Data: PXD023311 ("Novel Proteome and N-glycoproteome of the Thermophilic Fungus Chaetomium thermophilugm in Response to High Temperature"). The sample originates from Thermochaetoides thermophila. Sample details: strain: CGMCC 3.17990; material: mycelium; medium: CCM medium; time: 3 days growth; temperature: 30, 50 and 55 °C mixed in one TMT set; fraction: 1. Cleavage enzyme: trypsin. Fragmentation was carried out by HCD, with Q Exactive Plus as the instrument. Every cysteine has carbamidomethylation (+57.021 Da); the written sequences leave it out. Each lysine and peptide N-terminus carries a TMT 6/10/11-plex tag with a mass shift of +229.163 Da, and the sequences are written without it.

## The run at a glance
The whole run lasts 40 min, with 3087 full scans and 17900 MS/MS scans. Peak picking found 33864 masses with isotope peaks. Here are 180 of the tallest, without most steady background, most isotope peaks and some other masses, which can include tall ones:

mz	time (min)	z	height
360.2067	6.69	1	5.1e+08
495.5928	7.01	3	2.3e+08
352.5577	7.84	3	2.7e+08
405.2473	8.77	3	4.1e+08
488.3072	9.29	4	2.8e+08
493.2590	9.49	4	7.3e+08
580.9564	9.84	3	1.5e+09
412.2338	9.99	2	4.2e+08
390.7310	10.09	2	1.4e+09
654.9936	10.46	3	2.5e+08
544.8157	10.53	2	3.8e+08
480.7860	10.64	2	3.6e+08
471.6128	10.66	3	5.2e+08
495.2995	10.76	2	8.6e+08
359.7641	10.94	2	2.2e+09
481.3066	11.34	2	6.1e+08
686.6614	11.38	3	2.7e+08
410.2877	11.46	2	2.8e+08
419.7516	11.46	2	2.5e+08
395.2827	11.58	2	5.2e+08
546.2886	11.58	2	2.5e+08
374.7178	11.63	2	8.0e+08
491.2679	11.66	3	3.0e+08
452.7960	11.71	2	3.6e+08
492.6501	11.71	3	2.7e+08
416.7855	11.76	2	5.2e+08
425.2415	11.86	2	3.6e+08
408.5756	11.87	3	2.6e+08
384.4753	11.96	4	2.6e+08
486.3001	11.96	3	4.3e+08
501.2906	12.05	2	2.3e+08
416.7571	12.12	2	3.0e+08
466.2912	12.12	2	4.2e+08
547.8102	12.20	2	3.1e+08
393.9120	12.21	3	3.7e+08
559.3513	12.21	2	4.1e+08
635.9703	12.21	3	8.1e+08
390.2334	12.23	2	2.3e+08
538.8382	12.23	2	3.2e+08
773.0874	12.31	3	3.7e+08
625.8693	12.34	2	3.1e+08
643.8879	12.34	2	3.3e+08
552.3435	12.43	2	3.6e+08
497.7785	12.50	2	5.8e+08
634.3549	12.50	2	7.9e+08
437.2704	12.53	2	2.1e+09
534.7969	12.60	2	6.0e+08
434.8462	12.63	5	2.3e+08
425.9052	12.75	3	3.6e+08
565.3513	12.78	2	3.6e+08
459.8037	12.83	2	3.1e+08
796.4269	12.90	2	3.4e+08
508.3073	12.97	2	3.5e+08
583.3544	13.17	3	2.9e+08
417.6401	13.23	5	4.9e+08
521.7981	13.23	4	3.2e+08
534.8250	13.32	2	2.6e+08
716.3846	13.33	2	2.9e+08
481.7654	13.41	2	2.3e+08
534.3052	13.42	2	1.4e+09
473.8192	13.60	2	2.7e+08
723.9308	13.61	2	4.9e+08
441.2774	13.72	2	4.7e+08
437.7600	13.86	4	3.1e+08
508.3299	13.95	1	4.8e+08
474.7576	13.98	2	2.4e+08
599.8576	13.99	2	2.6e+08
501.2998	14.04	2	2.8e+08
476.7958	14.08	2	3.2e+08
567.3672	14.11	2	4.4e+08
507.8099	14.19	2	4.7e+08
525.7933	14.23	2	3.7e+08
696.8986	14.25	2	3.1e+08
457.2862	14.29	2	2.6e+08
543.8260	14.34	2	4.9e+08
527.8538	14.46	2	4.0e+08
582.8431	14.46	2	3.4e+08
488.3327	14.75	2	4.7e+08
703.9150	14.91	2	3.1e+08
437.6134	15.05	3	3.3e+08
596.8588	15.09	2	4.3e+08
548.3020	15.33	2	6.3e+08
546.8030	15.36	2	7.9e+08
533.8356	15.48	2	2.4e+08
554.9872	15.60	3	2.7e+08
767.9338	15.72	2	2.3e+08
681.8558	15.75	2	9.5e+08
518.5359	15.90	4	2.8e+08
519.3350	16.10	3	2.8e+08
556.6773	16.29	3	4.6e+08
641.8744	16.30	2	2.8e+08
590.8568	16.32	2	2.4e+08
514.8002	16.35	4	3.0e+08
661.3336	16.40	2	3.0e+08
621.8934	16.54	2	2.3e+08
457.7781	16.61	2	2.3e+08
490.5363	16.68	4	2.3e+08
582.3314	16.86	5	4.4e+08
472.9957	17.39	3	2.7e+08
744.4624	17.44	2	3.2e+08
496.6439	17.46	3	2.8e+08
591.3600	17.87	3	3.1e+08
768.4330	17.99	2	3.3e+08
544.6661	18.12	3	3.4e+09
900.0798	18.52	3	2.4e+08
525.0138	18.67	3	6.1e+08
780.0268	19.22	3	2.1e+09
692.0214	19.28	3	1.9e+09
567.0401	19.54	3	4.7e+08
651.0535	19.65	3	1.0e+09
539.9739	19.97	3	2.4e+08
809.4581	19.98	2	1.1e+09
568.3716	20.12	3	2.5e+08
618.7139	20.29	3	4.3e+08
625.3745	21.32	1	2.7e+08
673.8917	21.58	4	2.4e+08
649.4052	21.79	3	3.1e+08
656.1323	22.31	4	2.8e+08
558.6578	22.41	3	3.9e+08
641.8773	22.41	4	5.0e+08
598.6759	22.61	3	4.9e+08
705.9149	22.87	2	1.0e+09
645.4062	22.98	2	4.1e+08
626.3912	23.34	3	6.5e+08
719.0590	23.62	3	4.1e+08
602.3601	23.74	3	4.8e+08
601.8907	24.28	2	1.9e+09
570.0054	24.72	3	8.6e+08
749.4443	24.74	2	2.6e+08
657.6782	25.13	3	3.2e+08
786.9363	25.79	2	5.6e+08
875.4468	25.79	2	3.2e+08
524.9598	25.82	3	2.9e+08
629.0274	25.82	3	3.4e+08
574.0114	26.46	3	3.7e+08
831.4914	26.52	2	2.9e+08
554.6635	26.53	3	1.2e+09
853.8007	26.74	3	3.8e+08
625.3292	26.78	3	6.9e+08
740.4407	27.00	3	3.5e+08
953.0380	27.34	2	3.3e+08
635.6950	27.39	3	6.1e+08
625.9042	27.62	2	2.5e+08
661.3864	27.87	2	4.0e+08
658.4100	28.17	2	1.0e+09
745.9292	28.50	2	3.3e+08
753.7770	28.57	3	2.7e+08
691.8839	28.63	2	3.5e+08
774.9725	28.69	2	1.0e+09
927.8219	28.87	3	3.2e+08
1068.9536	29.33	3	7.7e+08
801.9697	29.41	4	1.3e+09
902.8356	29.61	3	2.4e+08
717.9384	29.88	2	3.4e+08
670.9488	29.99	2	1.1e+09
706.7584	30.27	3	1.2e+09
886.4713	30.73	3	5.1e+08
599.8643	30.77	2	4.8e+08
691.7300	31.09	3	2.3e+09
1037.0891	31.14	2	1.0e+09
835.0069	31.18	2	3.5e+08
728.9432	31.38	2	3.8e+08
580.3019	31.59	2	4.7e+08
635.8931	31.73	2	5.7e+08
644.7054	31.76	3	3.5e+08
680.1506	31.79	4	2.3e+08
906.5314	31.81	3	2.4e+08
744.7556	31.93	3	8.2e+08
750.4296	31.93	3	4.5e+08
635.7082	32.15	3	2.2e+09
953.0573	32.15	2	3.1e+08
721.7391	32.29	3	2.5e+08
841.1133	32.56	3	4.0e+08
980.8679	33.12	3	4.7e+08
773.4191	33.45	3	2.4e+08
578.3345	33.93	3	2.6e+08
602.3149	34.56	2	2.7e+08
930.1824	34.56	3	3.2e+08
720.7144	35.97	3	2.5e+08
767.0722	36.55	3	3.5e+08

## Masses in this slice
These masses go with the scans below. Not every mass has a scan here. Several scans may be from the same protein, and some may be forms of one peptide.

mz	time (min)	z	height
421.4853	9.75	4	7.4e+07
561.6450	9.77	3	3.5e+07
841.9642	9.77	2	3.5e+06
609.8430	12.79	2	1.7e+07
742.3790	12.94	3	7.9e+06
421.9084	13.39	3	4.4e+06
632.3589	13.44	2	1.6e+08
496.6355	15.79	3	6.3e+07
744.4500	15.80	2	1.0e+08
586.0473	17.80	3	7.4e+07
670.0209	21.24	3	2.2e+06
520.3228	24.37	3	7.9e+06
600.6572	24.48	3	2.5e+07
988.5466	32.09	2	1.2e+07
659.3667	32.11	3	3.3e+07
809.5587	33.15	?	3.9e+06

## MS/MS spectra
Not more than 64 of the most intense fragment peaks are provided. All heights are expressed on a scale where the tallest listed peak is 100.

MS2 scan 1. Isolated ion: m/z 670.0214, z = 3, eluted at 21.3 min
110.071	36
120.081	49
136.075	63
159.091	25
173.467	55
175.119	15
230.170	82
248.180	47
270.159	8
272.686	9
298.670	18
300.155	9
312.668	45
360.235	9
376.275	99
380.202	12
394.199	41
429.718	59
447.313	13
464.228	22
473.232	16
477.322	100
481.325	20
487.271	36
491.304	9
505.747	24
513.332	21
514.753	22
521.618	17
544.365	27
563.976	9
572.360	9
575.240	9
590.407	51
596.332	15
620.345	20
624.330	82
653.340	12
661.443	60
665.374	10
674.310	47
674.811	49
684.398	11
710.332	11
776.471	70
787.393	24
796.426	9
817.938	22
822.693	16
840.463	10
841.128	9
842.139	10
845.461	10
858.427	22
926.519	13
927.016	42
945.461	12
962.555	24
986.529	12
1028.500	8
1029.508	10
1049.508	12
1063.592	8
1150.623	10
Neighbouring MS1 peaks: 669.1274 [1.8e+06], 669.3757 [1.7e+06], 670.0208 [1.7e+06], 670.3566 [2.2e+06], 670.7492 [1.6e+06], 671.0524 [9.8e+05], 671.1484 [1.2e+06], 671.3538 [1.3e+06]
Labelled peaks: y2 at 477.32 | y1 at 376.28 | whole tag at 230.17 | b3 at 624.33 | y5 at 776.47 | imm(Y) at 136.08 | y4 at 661.44 | b5 2+ at 429.72 | y3 at 590.41 | b9 2+ M+1 at 674.81 | b9 2+ at 674.31 | b3 2+ at 312.67 | b4 2+ at 394.20 | imm(H) at 110.07 | b2 at 487.27 | imm(W) at 159.09 | b4 at 787.39 | y6 at 962.56 | b5 at 858.43 | b7-H2O 2+ at 514.75 | b6-H2O 2+ at 464.23 | b6 2+ at 473.23 | a3 at 596.33 | b6 at 945.46 | y8 at 1150.62 | b7-H2O M+1 at 1029.51 | int(DAL) at 300.16 | b7-H2O at 1028.50 | y7 at 1063.59
Peptide call: EQHYASTWDALTK
Chance of being right: 99%
Protein: Peroxisomal adenine nucleotide transporter 1 (CTHT_0027420, G0S748, Chaetomium thermophilum)

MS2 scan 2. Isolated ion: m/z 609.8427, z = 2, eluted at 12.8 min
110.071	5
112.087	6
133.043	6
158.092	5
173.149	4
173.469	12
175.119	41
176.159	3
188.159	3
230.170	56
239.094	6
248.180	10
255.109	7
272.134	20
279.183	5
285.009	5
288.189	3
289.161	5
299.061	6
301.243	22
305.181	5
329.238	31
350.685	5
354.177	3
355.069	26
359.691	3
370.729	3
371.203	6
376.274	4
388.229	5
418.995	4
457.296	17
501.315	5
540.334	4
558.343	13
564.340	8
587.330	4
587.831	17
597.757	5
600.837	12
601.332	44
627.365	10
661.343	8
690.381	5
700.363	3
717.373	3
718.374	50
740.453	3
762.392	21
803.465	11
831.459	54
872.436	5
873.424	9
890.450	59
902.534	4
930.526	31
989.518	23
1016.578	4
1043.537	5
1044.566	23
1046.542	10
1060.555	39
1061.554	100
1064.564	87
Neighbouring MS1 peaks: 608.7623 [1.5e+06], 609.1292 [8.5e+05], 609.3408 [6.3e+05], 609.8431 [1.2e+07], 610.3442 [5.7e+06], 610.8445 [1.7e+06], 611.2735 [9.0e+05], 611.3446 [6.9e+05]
Labelled peaks: y7 at 890.45 | whole tag at 230.17 | b5 at 831.46 | b4 at 718.37 | precursor-NH3 2+ at 601.33 | y1 at 175.12 | b1 at 329.24 | b6 at 930.53 | b7 at 1044.57 | a1 at 301.24 | y6 at 762.39 | y2-NH3 at 272.13 | b2 at 457.30 | b3 at 558.34 | precursor-H2O 2+ at 600.84 | a5 at 803.47 | y7-NH3 at 873.42 | y5 at 661.34 | imm(R-NH3) at 112.09 | y3-NH3 at 371.20 | imm(C(cam)) at 133.04 | y3 at 388.23 | y1-NH3 at 158.09 | y7-H2O at 872.44 | a4 at 690.38 | y2 at 289.16 | y4 at 501.32 | a7 at 1016.58 | a6 at 902.53 | b3-H2O at 540.33 | b4-H2O at 700.36
Peptide call: VQTCIVNR
Chance of being right: 99%
Protein: RNA binding protein (CTHT_0008540, G0S030, Chaetomium thermophilum)

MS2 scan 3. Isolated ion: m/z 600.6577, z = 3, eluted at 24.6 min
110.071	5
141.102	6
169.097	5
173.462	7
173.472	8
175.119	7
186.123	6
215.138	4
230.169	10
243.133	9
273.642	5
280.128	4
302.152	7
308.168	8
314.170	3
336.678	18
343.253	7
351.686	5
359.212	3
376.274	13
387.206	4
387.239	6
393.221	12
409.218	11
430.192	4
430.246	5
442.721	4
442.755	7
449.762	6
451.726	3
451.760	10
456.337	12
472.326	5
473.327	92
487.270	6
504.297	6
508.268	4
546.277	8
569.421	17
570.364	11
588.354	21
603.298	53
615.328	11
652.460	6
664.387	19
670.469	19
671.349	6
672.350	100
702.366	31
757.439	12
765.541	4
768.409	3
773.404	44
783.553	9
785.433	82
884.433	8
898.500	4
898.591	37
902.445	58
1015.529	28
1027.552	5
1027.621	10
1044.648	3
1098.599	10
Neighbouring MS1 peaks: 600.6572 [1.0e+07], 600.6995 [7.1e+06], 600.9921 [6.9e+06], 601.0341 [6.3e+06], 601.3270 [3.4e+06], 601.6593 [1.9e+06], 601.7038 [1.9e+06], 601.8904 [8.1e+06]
Labelled peaks: b5 at 672.35 | b6 at 785.43 | y8 at 902.45 | y5 at 603.30 | y7 at 773.40 | y6 at 702.37 | y9 at 1015.53 | a6 at 757.44 | b4 at 615.33 | y3 at 409.22 | b9 at 1098.60 | whole tag at 230.17 | int(LE) at 243.13 | y4 at 546.28 | y8-H2O at 884.43 | y5 2+ at 302.15 | y1 at 175.12 | b3 at 487.27 | y4 2+ at 273.64 | y6 2+ at 351.69 | imm(H) at 110.07 | b8 at 1027.55 | b2 at 430.25 | y7 2+ at 387.21 | y8-H2O 2+ at 442.72 | y9 2+ at 508.27 | int(LE-CO) at 215.14 | b1 at 359.21 | y8 2+ at 451.73 | int(LEA) at 314.17 | b6-NH3 at 768.41
Peptide call: EAGQGLLEAVGHYAR
Chance of being right: 99%
Protein: Peptidase C14 caspase domain-containing protein (CTHT_0074520, G0SI51, Chaetomium thermophilum)

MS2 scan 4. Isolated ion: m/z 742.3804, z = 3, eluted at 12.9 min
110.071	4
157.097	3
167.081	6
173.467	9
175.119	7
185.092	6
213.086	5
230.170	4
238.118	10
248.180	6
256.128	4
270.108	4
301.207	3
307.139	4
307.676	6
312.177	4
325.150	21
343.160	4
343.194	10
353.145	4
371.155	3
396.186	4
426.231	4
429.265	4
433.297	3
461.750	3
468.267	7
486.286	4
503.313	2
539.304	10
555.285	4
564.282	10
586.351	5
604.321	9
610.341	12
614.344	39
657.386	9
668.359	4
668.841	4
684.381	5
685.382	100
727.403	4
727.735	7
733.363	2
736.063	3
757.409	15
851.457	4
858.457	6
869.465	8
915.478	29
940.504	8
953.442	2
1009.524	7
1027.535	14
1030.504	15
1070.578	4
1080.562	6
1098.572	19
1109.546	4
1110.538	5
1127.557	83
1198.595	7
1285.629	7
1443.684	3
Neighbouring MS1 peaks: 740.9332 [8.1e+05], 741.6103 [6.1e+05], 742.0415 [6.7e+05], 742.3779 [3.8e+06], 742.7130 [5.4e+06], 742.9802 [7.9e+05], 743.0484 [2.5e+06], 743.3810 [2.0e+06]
Labelled peaks: b5 at 685.38 | y11 at 1127.56 | b4 at 614.34 | y9 at 915.48 | b10 at 1098.57 | y10 at 1030.50 | y7 at 757.41 | b9 at 1027.54 | y6 at 610.34 | int(APS-H2O) at 238.12 | y11 2+ at 564.28 | y5 at 539.30 | a5 at 657.39 | b8 at 940.50 | b7 at 869.47 | y13 at 1285.63 | y1 at 175.12 | b9-H2O at 1009.52 | y12 at 1198.60 | y4 at 468.27 | int(PS) at 185.09 | y8 at 858.46 | b10-H2O at 1080.56 | int(PS-H2O) at 167.08 | y11-NH3 at 1110.54 | a4 at 586.35 | int(PD) at 213.09 | a10 at 1070.58 | y11-H2O at 1109.55 | b3 at 486.29 | b2 at 429.27 | imm(H) at 110.07 | int(PSAS) at 343.16 | whole tag at 230.17 | y2 at 312.18 | int(PDG) at 270.11 | b5-NH3 at 668.36 | b7-H2O at 851.46 | int(APS) at 256.13 | int(SAPD) at 371.16 | int(GV) at 157.10 | y15 at 1443.68 | b1 at 301.21
Peptide call: AQGQAPSASAPDGTFAAGVHR
Chance of being right: 99%
Protein: RNA binding protein (CTHT_0008540, G0S030, Chaetomium thermophilum)

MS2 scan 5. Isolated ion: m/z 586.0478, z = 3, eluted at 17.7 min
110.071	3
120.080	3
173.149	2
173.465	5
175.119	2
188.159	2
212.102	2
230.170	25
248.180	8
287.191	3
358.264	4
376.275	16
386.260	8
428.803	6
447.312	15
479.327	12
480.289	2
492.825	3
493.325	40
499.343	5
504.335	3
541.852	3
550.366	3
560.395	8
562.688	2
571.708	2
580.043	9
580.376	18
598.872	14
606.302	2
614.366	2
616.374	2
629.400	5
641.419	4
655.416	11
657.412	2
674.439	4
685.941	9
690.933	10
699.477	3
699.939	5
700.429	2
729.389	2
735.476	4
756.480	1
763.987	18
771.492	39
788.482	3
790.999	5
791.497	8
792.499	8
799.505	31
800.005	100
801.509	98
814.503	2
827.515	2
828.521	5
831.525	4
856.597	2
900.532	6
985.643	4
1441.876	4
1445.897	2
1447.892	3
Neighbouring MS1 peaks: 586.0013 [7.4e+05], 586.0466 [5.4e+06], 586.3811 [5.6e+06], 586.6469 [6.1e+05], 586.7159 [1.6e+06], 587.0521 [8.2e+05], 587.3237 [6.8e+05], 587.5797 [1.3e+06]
Labelled peaks: b5 2+ at 493.33 | y5 at 771.49 | whole tag at 230.17 | precursor-NH3 3+ at 580.38 | y1 at 376.28 | y2 at 447.31 | b7 2+ at 598.87 | b8 2+ at 655.42 | b9 2+ at 690.93 | y8 2+ at 685.94 | precursor-H2O 3+ at 580.04 | b2 at 386.26 | y3 at 560.40 | y6 at 900.53 | b4 2+ at 428.80 | b3 at 499.34 | y7 2+ at 629.40 | y9 2+ at 735.48 | a2 at 358.26 | b5 at 985.64 | y4 at 674.44 | b1 at 287.19 | b6 2+ at 541.85 | b4 at 856.60 | y4-NH3 at 657.41
Peptide call: GVLKEPNLAK
Chance of being right: 99%
Protein: Peptidase C14 caspase domain-containing protein (CTHT_0074520, G0SI51, Chaetomium thermophilum)

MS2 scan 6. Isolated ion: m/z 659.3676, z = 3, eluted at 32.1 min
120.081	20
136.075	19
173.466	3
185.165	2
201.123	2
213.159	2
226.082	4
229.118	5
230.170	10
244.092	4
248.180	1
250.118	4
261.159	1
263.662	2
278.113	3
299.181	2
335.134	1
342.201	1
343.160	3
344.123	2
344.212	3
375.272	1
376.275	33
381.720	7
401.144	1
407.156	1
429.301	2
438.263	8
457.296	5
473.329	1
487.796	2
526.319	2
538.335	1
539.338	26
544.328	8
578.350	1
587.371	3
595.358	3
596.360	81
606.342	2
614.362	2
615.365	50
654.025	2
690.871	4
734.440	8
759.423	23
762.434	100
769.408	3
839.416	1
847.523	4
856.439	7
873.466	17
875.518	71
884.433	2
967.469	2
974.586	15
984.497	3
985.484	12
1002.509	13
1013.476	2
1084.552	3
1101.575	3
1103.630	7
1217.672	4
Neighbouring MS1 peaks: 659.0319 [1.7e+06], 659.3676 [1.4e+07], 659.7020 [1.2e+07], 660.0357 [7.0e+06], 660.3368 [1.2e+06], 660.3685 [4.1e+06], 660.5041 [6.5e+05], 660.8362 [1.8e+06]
Labelled peaks: b5 at 762.43 | y3 at 596.36 | b6 at 875.52 | b4 at 615.37 | y1 at 376.28 | y2 at 539.34 | y4 at 759.42 | imm(F) at 120.08 | imm(Y) at 136.08 | y5 at 873.47 | b7 at 974.59 | y6 at 1002.51 | y6-NH3 at 985.48 | whole tag at 230.17 | b3 at 544.33 | a5 at 734.44 | b8 at 1103.63 | y5-NH3 at 856.44 | int(VE) at 229.12 | b2 at 457.30 | int(NY-CO) at 250.12 | a6 at 847.52 | int(EN) at 244.09 | int(EN-H2O) at 226.08 | b9 at 1217.67 | y6-H2O at 984.50 | y7-NH3 at 1084.55 | int(NY) at 278.11 | a4 at 587.37 | int(VEN) at 343.16 | b1 at 344.21 | y7 at 1101.58 | int(LV-CO) at 185.17 | int(LS) at 201.12 | int(LV) at 213.16 | b3-H2O at 526.32 | a2 at 429.30 | int(ENY) at 407.16 | int(FL) at 261.16 | int(LVE) at 342.20 | y3-H2O at 578.35 | int(NYG) at 335.13
Peptide call: NLSAFLVENYGYK
Chance of being right: 99%
Protein: Peptidase C14 caspase domain-containing protein (CTHT_0074520, G0SI51, Chaetomium thermophilum)

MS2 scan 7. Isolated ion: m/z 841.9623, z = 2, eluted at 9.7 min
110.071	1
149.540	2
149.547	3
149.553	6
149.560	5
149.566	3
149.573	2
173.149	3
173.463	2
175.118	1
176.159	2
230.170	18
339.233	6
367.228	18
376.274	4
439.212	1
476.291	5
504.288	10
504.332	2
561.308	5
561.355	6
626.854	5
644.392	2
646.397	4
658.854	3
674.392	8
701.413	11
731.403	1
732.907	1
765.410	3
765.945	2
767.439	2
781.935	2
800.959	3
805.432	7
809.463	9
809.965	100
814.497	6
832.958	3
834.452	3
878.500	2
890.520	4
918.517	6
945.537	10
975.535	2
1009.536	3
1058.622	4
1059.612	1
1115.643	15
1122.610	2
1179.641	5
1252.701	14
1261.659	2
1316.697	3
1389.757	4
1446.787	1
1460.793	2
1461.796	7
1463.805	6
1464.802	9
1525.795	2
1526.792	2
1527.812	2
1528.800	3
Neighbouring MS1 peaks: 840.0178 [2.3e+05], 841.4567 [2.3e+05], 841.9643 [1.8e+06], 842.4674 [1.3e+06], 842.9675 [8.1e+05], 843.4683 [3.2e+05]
Labelled peaks: precursor-CH4SO 2+ at 809.97 | whole tag at 230.17 | b1 at 367.23 | y9-CH4SO at 1115.64 | y10-CH4SO at 1252.70 | y5-CH4SO at 701.41 | y7-CH4SO at 945.54 | b2 at 504.29 | b4 at 674.39 | b5 at 805.43 | a1 at 339.23 | y6-CH4SO at 814.50 | y3 at 561.36 | b6 at 918.52 | b3 at 561.31 | a2 at 476.29 | y10-CH4SO 2+ at 626.85 | y9 at 1179.64 | y1 at 376.27 | a4 at 646.40 | y8-CH4SO at 1058.62 | a6 at 890.52 | y10 at 1316.70 | y5 at 765.41 | y7 at 1009.54 | precursor-H2O 2+ at 832.96 | y10 2+ at 658.85 | y4-CH4SO at 644.39 | b7 at 975.54 | y6 at 878.50 | y2 at 504.33 | y8 at 1122.61 | imm(H) at 110.07 | int(HGIM) at 439.21
Peptide call: HHGIMIGM[+15.9949]GQK
Chance of being right: 99%
Protein: Actin (CTHT_0062070, G0SE15, Chaetomium thermophilum)

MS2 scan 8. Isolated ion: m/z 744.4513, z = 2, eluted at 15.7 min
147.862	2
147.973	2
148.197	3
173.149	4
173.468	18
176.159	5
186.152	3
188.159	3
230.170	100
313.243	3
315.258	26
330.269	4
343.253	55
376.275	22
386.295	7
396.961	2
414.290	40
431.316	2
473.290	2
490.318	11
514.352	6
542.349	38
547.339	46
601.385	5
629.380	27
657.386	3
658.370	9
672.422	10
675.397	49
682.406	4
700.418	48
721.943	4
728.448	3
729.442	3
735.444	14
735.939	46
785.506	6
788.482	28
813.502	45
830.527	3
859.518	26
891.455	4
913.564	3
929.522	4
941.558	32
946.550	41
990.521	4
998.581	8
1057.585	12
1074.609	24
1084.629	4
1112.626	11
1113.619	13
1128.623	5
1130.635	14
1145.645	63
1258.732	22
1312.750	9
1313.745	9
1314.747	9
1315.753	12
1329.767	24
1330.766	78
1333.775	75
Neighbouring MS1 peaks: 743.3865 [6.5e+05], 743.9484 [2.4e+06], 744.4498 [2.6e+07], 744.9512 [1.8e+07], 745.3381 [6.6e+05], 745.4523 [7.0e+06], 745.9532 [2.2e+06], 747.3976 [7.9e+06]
Labelled peaks: whole tag at 230.17 | y9 at 1145.65 | b1 at 343.25 | y4 at 675.40 | b5 at 700.42 | precursor-NH3 2+ at 735.94 | y3 at 547.34 | b6 at 813.50 | y7 at 946.55 | b2 at 414.29 | b3 at 542.35 | b7 at 941.56 | y5 at 788.48 | b4 at 629.38 | y6 at 859.52 | a1 at 315.26 | y8 at 1074.61 | y1 at 376.28 | precursor-H2O 2+ at 735.44 | y8-NH3 at 1057.59 | b9 at 1112.63 | y2 at 490.32 | a5 at 672.42 | y4-NH3 at 658.37 | b8 at 998.58 | a2 at 386.30 | a3 at 514.35 | a6 at 785.51 | y9-NH3 at 1128.62 | a4 at 601.39 | b5-H2O at 682.41 | y7-NH3 at 929.52 | a9 at 1084.63 | a7 at 913.56 | y4-H2O at 657.39 | y2-NH3 at 473.29
Peptide call: LAQSAIQGNK
Chance of being right: 99%
Protein: Peptidase C14 caspase domain-containing protein (CTHT_0074520, G0SI51, Chaetomium thermophilum)

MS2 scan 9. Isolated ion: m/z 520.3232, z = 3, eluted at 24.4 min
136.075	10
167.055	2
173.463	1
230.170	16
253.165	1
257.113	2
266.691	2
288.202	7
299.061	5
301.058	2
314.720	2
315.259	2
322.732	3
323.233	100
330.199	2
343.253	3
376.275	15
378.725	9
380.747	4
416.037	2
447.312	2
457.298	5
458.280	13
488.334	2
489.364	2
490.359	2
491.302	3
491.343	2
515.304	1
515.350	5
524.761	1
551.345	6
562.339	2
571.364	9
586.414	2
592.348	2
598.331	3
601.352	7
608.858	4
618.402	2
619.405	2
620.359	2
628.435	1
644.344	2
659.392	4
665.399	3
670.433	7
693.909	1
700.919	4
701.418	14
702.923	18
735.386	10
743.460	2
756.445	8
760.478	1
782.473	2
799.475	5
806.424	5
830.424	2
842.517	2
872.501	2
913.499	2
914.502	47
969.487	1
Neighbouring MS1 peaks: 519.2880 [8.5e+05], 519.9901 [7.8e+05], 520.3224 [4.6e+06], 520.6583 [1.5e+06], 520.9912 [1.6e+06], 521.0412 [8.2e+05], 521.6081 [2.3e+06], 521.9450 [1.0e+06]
Labelled peaks: y3 2+ at 323.23 | b6 at 914.50 | whole tag at 230.17 | y1 at 376.28 | b2 at 458.28 | b3 at 571.36 | b4 at 670.43 | y7 2+ at 551.35 | y2-NH3 at 515.35 | b5 at 799.48 | y8 2+ at 608.86 | y4 2+ at 380.75 | b1 at 343.25 | y3-NH3 2+ at 314.72 | a1 at 315.26 | y4-NH3 at 743.46 | b8 2+ at 592.35 | y2 2+ at 266.69 | y5-NH3 at 872.50 | y3-NH3 at 628.44
Peptide call: IDIVEDIRK
Chance of being right: 99%
Protein: Deoxyhypusine synthase (CTHT_0015690, G0S220, Chaetomium thermophilum)

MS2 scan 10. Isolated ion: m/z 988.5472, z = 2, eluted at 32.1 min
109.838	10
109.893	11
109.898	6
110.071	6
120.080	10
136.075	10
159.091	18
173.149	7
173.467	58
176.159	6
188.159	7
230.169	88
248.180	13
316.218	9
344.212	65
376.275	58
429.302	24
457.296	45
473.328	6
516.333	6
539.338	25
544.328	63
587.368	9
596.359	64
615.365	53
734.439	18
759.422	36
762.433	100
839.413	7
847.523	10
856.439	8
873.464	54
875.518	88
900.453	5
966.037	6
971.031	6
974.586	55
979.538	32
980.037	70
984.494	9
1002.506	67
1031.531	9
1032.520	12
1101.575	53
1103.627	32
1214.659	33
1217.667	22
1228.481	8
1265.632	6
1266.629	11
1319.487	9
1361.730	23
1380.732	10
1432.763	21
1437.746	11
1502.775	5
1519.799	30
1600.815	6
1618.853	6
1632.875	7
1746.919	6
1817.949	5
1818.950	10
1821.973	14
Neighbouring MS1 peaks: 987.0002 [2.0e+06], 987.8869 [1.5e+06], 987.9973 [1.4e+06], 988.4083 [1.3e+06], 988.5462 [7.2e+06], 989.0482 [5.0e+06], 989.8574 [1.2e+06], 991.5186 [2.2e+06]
The same neutral mass as scan 6, in a different charge state and at about the same time. Recurring here: scan 6's b9, y1, y2, y3, y4, y5, y6 and y7.
Labelled peaks: b5 at 762.43 | b6 at 875.52 | whole tag at 230.17 | precursor-NH3 2+ at 980.04 | y6 at 1002.51 | b1 at 344.21 | y3 at 596.36 | b3 at 544.33 | y1 at 376.28 | b7 at 974.59 | y5 at 873.46 | y7 at 1101.58 | b4 at 615.37 | b2 at 457.30 | y4 at 759.42 | y8 at 1214.66 | precursor-H2O 2+ at 979.54 | b8 at 1103.63 | y11 at 1519.80 | y2 at 539.34 | a2 at 429.30 | y9 at 1361.73 | b9 at 1217.67 | y10 at 1432.76 | a5 at 734.44 | b11 at 1437.75 | a6 at 847.52 | imm(F) at 120.08 | b10 at 1380.73 | imm(Y) at 136.08 | y6-H2O at 984.49 | a1 at 316.22 | a4 at 587.37 | y5-NH3 at 856.44 | y12 at 1632.88 | b12 at 1600.82 | a3 at 516.33 | y11-NH3 at 1502.78
Peptide call: NLSAFLVENYGYK
Chance of being right: 99%
Protein: Peptidase C14 caspase domain-containing protein (CTHT_0074520, G0SI51, Chaetomium thermophilum)

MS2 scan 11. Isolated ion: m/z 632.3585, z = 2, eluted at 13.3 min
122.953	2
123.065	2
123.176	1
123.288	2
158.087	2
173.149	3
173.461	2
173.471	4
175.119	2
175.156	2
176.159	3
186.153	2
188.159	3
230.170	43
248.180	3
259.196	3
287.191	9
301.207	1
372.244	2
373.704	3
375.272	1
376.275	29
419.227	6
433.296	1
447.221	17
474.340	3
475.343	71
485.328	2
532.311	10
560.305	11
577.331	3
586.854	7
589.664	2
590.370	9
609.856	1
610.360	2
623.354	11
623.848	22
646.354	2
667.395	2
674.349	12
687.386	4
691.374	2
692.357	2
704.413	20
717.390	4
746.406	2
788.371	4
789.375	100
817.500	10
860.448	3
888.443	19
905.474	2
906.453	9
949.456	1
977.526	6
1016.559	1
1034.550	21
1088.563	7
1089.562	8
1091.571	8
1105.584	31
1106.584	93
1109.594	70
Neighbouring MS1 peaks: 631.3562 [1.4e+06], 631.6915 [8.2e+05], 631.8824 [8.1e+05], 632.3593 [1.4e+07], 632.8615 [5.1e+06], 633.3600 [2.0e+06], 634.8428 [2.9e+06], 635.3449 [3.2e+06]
Labelled peaks: b5 at 789.38 | y2 at 475.34 | whole tag at 230.17 | y1 at 376.28 | precursor-NH3 2+ at 623.85 | y4 at 704.41 | b6 at 888.44 | b2 at 447.22 | b4 at 674.35 | b3 at 560.31 | precursor-H2O 2+ at 623.35 | a3 at 532.31 | y5 at 817.50 | b1 at 287.19 | y3 at 590.37 | y6 at 977.53 | a2 at 419.23 | y4-NH3 at 687.39 | a1 at 259.20 | a6 at 860.45 | a4 at 646.35
Peptide call: GCINDVK
Chance of being right: 99%
Protein: Peptidase C14 caspase domain-containing protein (CTHT_0074520, G0SI51, Chaetomium thermophilum)

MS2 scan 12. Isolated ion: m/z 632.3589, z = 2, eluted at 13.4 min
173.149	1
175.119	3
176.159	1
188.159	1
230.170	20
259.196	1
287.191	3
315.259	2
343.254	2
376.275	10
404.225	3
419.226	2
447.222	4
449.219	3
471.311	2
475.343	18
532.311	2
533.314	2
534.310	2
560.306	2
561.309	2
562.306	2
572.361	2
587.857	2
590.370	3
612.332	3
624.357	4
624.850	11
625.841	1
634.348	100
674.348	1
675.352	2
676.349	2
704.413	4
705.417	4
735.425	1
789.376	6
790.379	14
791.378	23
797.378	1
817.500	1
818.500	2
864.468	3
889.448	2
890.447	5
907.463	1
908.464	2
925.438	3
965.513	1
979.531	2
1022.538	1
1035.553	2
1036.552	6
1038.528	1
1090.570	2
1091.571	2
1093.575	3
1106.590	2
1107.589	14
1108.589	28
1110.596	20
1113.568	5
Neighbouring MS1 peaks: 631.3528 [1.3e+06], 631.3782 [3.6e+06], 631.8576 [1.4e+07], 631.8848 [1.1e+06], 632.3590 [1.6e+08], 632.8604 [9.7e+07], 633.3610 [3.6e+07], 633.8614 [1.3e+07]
Same precursor as scan 11 and at about the same time. Shared peaks include scan 11's b3, b4, b5, y1, y2, y3, y4 and y5.
Labelled peaks: whole tag at 230.17 | y2 at 475.34 | y1 at 376.28 | b5 at 789.38 | b2 at 447.22 | y4 at 704.41 | b1 at 287.19 | y3 at 590.37 | a2 at 419.23 | y3-H2O at 572.36 | a3 at 532.31 | b3 at 560.31 | b4 at 674.35 | y5 at 817.50 | a1 at 259.20
Peptide call: GCINDVK
Chance of being right: 99%
Protein: Peptidase C14 caspase domain-containing protein (CTHT_0074520, G0SI51, Chaetomium thermophilum)

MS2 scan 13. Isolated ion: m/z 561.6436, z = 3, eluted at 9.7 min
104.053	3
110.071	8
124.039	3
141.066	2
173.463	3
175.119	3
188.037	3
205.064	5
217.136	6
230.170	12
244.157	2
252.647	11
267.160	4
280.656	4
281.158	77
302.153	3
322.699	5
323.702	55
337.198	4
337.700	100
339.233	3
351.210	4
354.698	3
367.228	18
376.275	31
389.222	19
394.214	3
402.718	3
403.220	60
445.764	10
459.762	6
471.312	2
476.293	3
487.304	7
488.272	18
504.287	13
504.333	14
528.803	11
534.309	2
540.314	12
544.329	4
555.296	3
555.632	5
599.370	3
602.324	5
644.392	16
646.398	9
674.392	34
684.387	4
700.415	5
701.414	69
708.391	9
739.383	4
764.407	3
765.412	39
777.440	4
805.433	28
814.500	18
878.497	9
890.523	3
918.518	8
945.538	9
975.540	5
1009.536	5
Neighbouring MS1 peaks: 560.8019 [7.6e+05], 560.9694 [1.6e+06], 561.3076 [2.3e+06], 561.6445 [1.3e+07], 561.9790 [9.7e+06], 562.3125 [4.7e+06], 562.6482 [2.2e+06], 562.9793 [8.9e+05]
Same neutral mass as scan 7, in a different charge state and at about the same time. The peaks in common include that scan's b5, b6, b7, y1, y2, y5, y6 and y7.
Labelled peaks: b4 2+ at 337.70 | b3 2+ at 281.16 | y5-CH4SO at 701.41 | b5 2+ at 403.22 | y5 at 765.41 | b4 at 674.39 | y1 at 376.28 | b5 at 805.43 | b7 2+ at 488.27 | y6-CH4SO at 814.50 | b1 at 367.23 | y4-CH4SO at 644.39 | y2 at 504.33 | b2 at 504.29 | whole tag at 230.17 | precursor-CH4SO 3+ at 540.31 | b2 2+ at 252.65 | y6 at 878.50 | a4 at 646.40 | y4 at 708.39 | y7-CH4SO at 945.54 | b6 at 918.52 | imm(H) at 110.07 | y2-NH3 at 487.30 | b6 2+ at 459.76 | b7 at 975.54 | int(GM[+15.9949]) at 205.06 | y4-CH4SO 2+ at 322.70 | y7 at 1009.54 | y3-NH3 at 544.33 | a5 at 777.44 | b5-H2O 2+ at 394.21 | a2 at 476.29 | y4 2+ at 354.70 | a1 at 339.23 | imm(M) at 104.05 | int(GIM) at 302.15 | a6 at 890.52 | y2-NH3 2+ at 244.16
Peptide call: HHGIMIGM[+15.9949]GQK
Chance of being right: 99%
Protein: Actin (CTHT_0062070, G0SE15, Chaetomium thermophilum)
Probably co-isolated: ALGQTNQHDLAQR (3+, m/z 560.97): y1 at 175.12 | b3 at 471.31 | b4 at 599.37 | y5 at 602.32 | b5 at 700.42 | y6 at 739.38

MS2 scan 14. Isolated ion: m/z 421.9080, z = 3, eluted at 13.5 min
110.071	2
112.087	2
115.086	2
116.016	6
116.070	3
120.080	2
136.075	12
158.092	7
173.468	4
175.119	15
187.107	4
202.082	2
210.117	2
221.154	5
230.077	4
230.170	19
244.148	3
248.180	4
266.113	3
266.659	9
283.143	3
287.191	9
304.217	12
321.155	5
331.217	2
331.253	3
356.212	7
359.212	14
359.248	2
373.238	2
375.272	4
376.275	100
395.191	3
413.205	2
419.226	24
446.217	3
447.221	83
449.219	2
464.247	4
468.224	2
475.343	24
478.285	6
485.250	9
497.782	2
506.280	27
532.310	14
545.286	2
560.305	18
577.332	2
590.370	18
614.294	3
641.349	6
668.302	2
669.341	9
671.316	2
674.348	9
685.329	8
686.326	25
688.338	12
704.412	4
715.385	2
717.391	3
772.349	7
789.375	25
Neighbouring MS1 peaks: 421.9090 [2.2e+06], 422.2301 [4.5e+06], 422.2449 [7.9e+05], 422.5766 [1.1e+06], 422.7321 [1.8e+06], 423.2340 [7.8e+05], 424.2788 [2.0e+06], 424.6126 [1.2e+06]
The same neutral mass as scan 11, in a different charge state and at about the same time. Shared peaks include that scan's b2, b3, b4, b5, y1, y2, y3 and y4.
Labelled peaks: y1 at 376.28 | b2 at 447.22 | b5 at 789.38 | a2 at 419.23 | y2 at 475.34 | whole tag at 230.17 | b3 at 560.31 | y3 at 590.37 | a3 at 532.31 | b1 at 287.19 | b4 at 674.35 | b5-NH3 at 772.35 | y4 at 704.41 | int(ND) at 230.08 | y1-NH3 at 359.25 | int(ND-CO) at 202.08
Peptide call: GCINDVK
Chance of being right: 99%
Protein: Peptidase C14 caspase domain-containing protein (CTHT_0074520, G0SI51, Chaetomium thermophilum)

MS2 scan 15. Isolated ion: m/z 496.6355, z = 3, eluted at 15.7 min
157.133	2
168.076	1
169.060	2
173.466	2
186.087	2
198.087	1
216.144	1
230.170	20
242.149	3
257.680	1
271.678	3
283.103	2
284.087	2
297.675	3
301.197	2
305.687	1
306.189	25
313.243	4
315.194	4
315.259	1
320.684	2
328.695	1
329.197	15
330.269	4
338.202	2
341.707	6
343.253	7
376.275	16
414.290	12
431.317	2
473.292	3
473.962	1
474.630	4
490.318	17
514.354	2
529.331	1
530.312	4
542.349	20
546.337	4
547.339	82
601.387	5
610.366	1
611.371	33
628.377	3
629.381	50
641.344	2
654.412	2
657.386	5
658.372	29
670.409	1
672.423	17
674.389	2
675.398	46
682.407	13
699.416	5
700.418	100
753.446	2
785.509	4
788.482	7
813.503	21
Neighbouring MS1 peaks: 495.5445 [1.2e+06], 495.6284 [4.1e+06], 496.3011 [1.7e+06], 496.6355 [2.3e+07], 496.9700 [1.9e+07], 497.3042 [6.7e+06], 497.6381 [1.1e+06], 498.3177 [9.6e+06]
The same neutral mass as scan 8, in a different charge state and at about the same time. The peaks in common include scan 8's b4, b5, b6, y1, y2, y3, y4 and y5.
Labelled peaks: b5 at 700.42 | y3 at 547.34 | b4 at 629.38 | y4 at 675.40 | b4-H2O at 611.37 | y4-NH3 at 658.37 | b6 at 813.50 | whole tag at 230.17 | b3 at 542.35 | y2 at 490.32 | a5 at 672.42 | y1 at 376.28 | b5-H2O at 682.41 | b2 at 414.29 | y5 at 788.48 | b1 at 343.25 | y4-H2O at 657.39 | a4 at 601.39 | a6 at 785.51 | y3-NH3 at 530.31 | int(IQ) at 242.15 | y2-NH3 at 473.29 | y4 2+ at 338.20 | a3 at 514.35 | int(QG) at 186.09 | a1 at 315.26 | y3-H2O at 529.33
Peptide call: LAQSAIQGNK
Chance of being right: 99%
Protein: Peptidase C14 caspase domain-containing protein (CTHT_0074520, G0SI51, Chaetomium thermophilum)

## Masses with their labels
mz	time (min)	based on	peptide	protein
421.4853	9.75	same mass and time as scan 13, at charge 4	HHGIMIGM[+15.9949]GQK	Actin (G0SE15)
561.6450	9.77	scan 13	HHGIMIGM[+15.9949]GQK	Actin (G0SE15)
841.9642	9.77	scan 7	HHGIMIGM[+15.9949]GQK	Actin (G0SE15)
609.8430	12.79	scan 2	VQTCIVNR	RNA binding protein (G0S030)
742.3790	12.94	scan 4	AQGQAPSASAPDGTFAAGVHR	RNA binding protein (G0S030)
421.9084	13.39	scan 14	GCINDVK	Peptidase C14 caspase domain-containing protein (G0SI51)
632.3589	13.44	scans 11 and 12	GCINDVK	Peptidase C14 caspase domain-containing protein (G0SI51)
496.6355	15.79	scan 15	LAQSAIQGNK	Peptidase C14 caspase domain-containing protein (G0SI51)
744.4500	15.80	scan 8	LAQSAIQGNK	Peptidase C14 caspase domain-containing protein (G0SI51)
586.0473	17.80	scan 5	GVLKEPNLAK	Peptidase C14 caspase domain-containing protein (G0SI51)
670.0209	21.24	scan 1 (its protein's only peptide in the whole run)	EQHYASTWDALTK	Peroxisomal adenine nucleotide transporter 1 (G0S748) (rests on one peptide)
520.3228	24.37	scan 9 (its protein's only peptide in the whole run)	IDIVEDIRK	Deoxyhypusine synthase (G0S220) (rests on one peptide)
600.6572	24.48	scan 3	EAGQGLLEAVGHYAR	Peptidase C14 caspase domain-containing protein (G0SI51)
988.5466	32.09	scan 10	NLSAFLVENYGYK	Peptidase C14 caspase domain-containing protein (G0SI51)
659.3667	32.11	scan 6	NLSAFLVENYGYK	Peptidase C14 caspase domain-containing protein (G0SI51)
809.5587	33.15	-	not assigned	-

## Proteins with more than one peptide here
- Scans 2 and 4: 2 peptides of RNA binding protein (CTHT_0008540, G0S030, Chaetomium thermophilum). These scans cover residues 82-102 and 539-546 of its 739 residues.
- Scans 3, 5, 6, 8, 10, 11, 12, 14 and 15: 5 peptides of Peptidase C14 caspase domain-containing protein (CTHT_0074520, G0SI51, Chaetomium thermophilum). These scans cover residues 135-154, 275-299 and 312-321 of its 412 residues.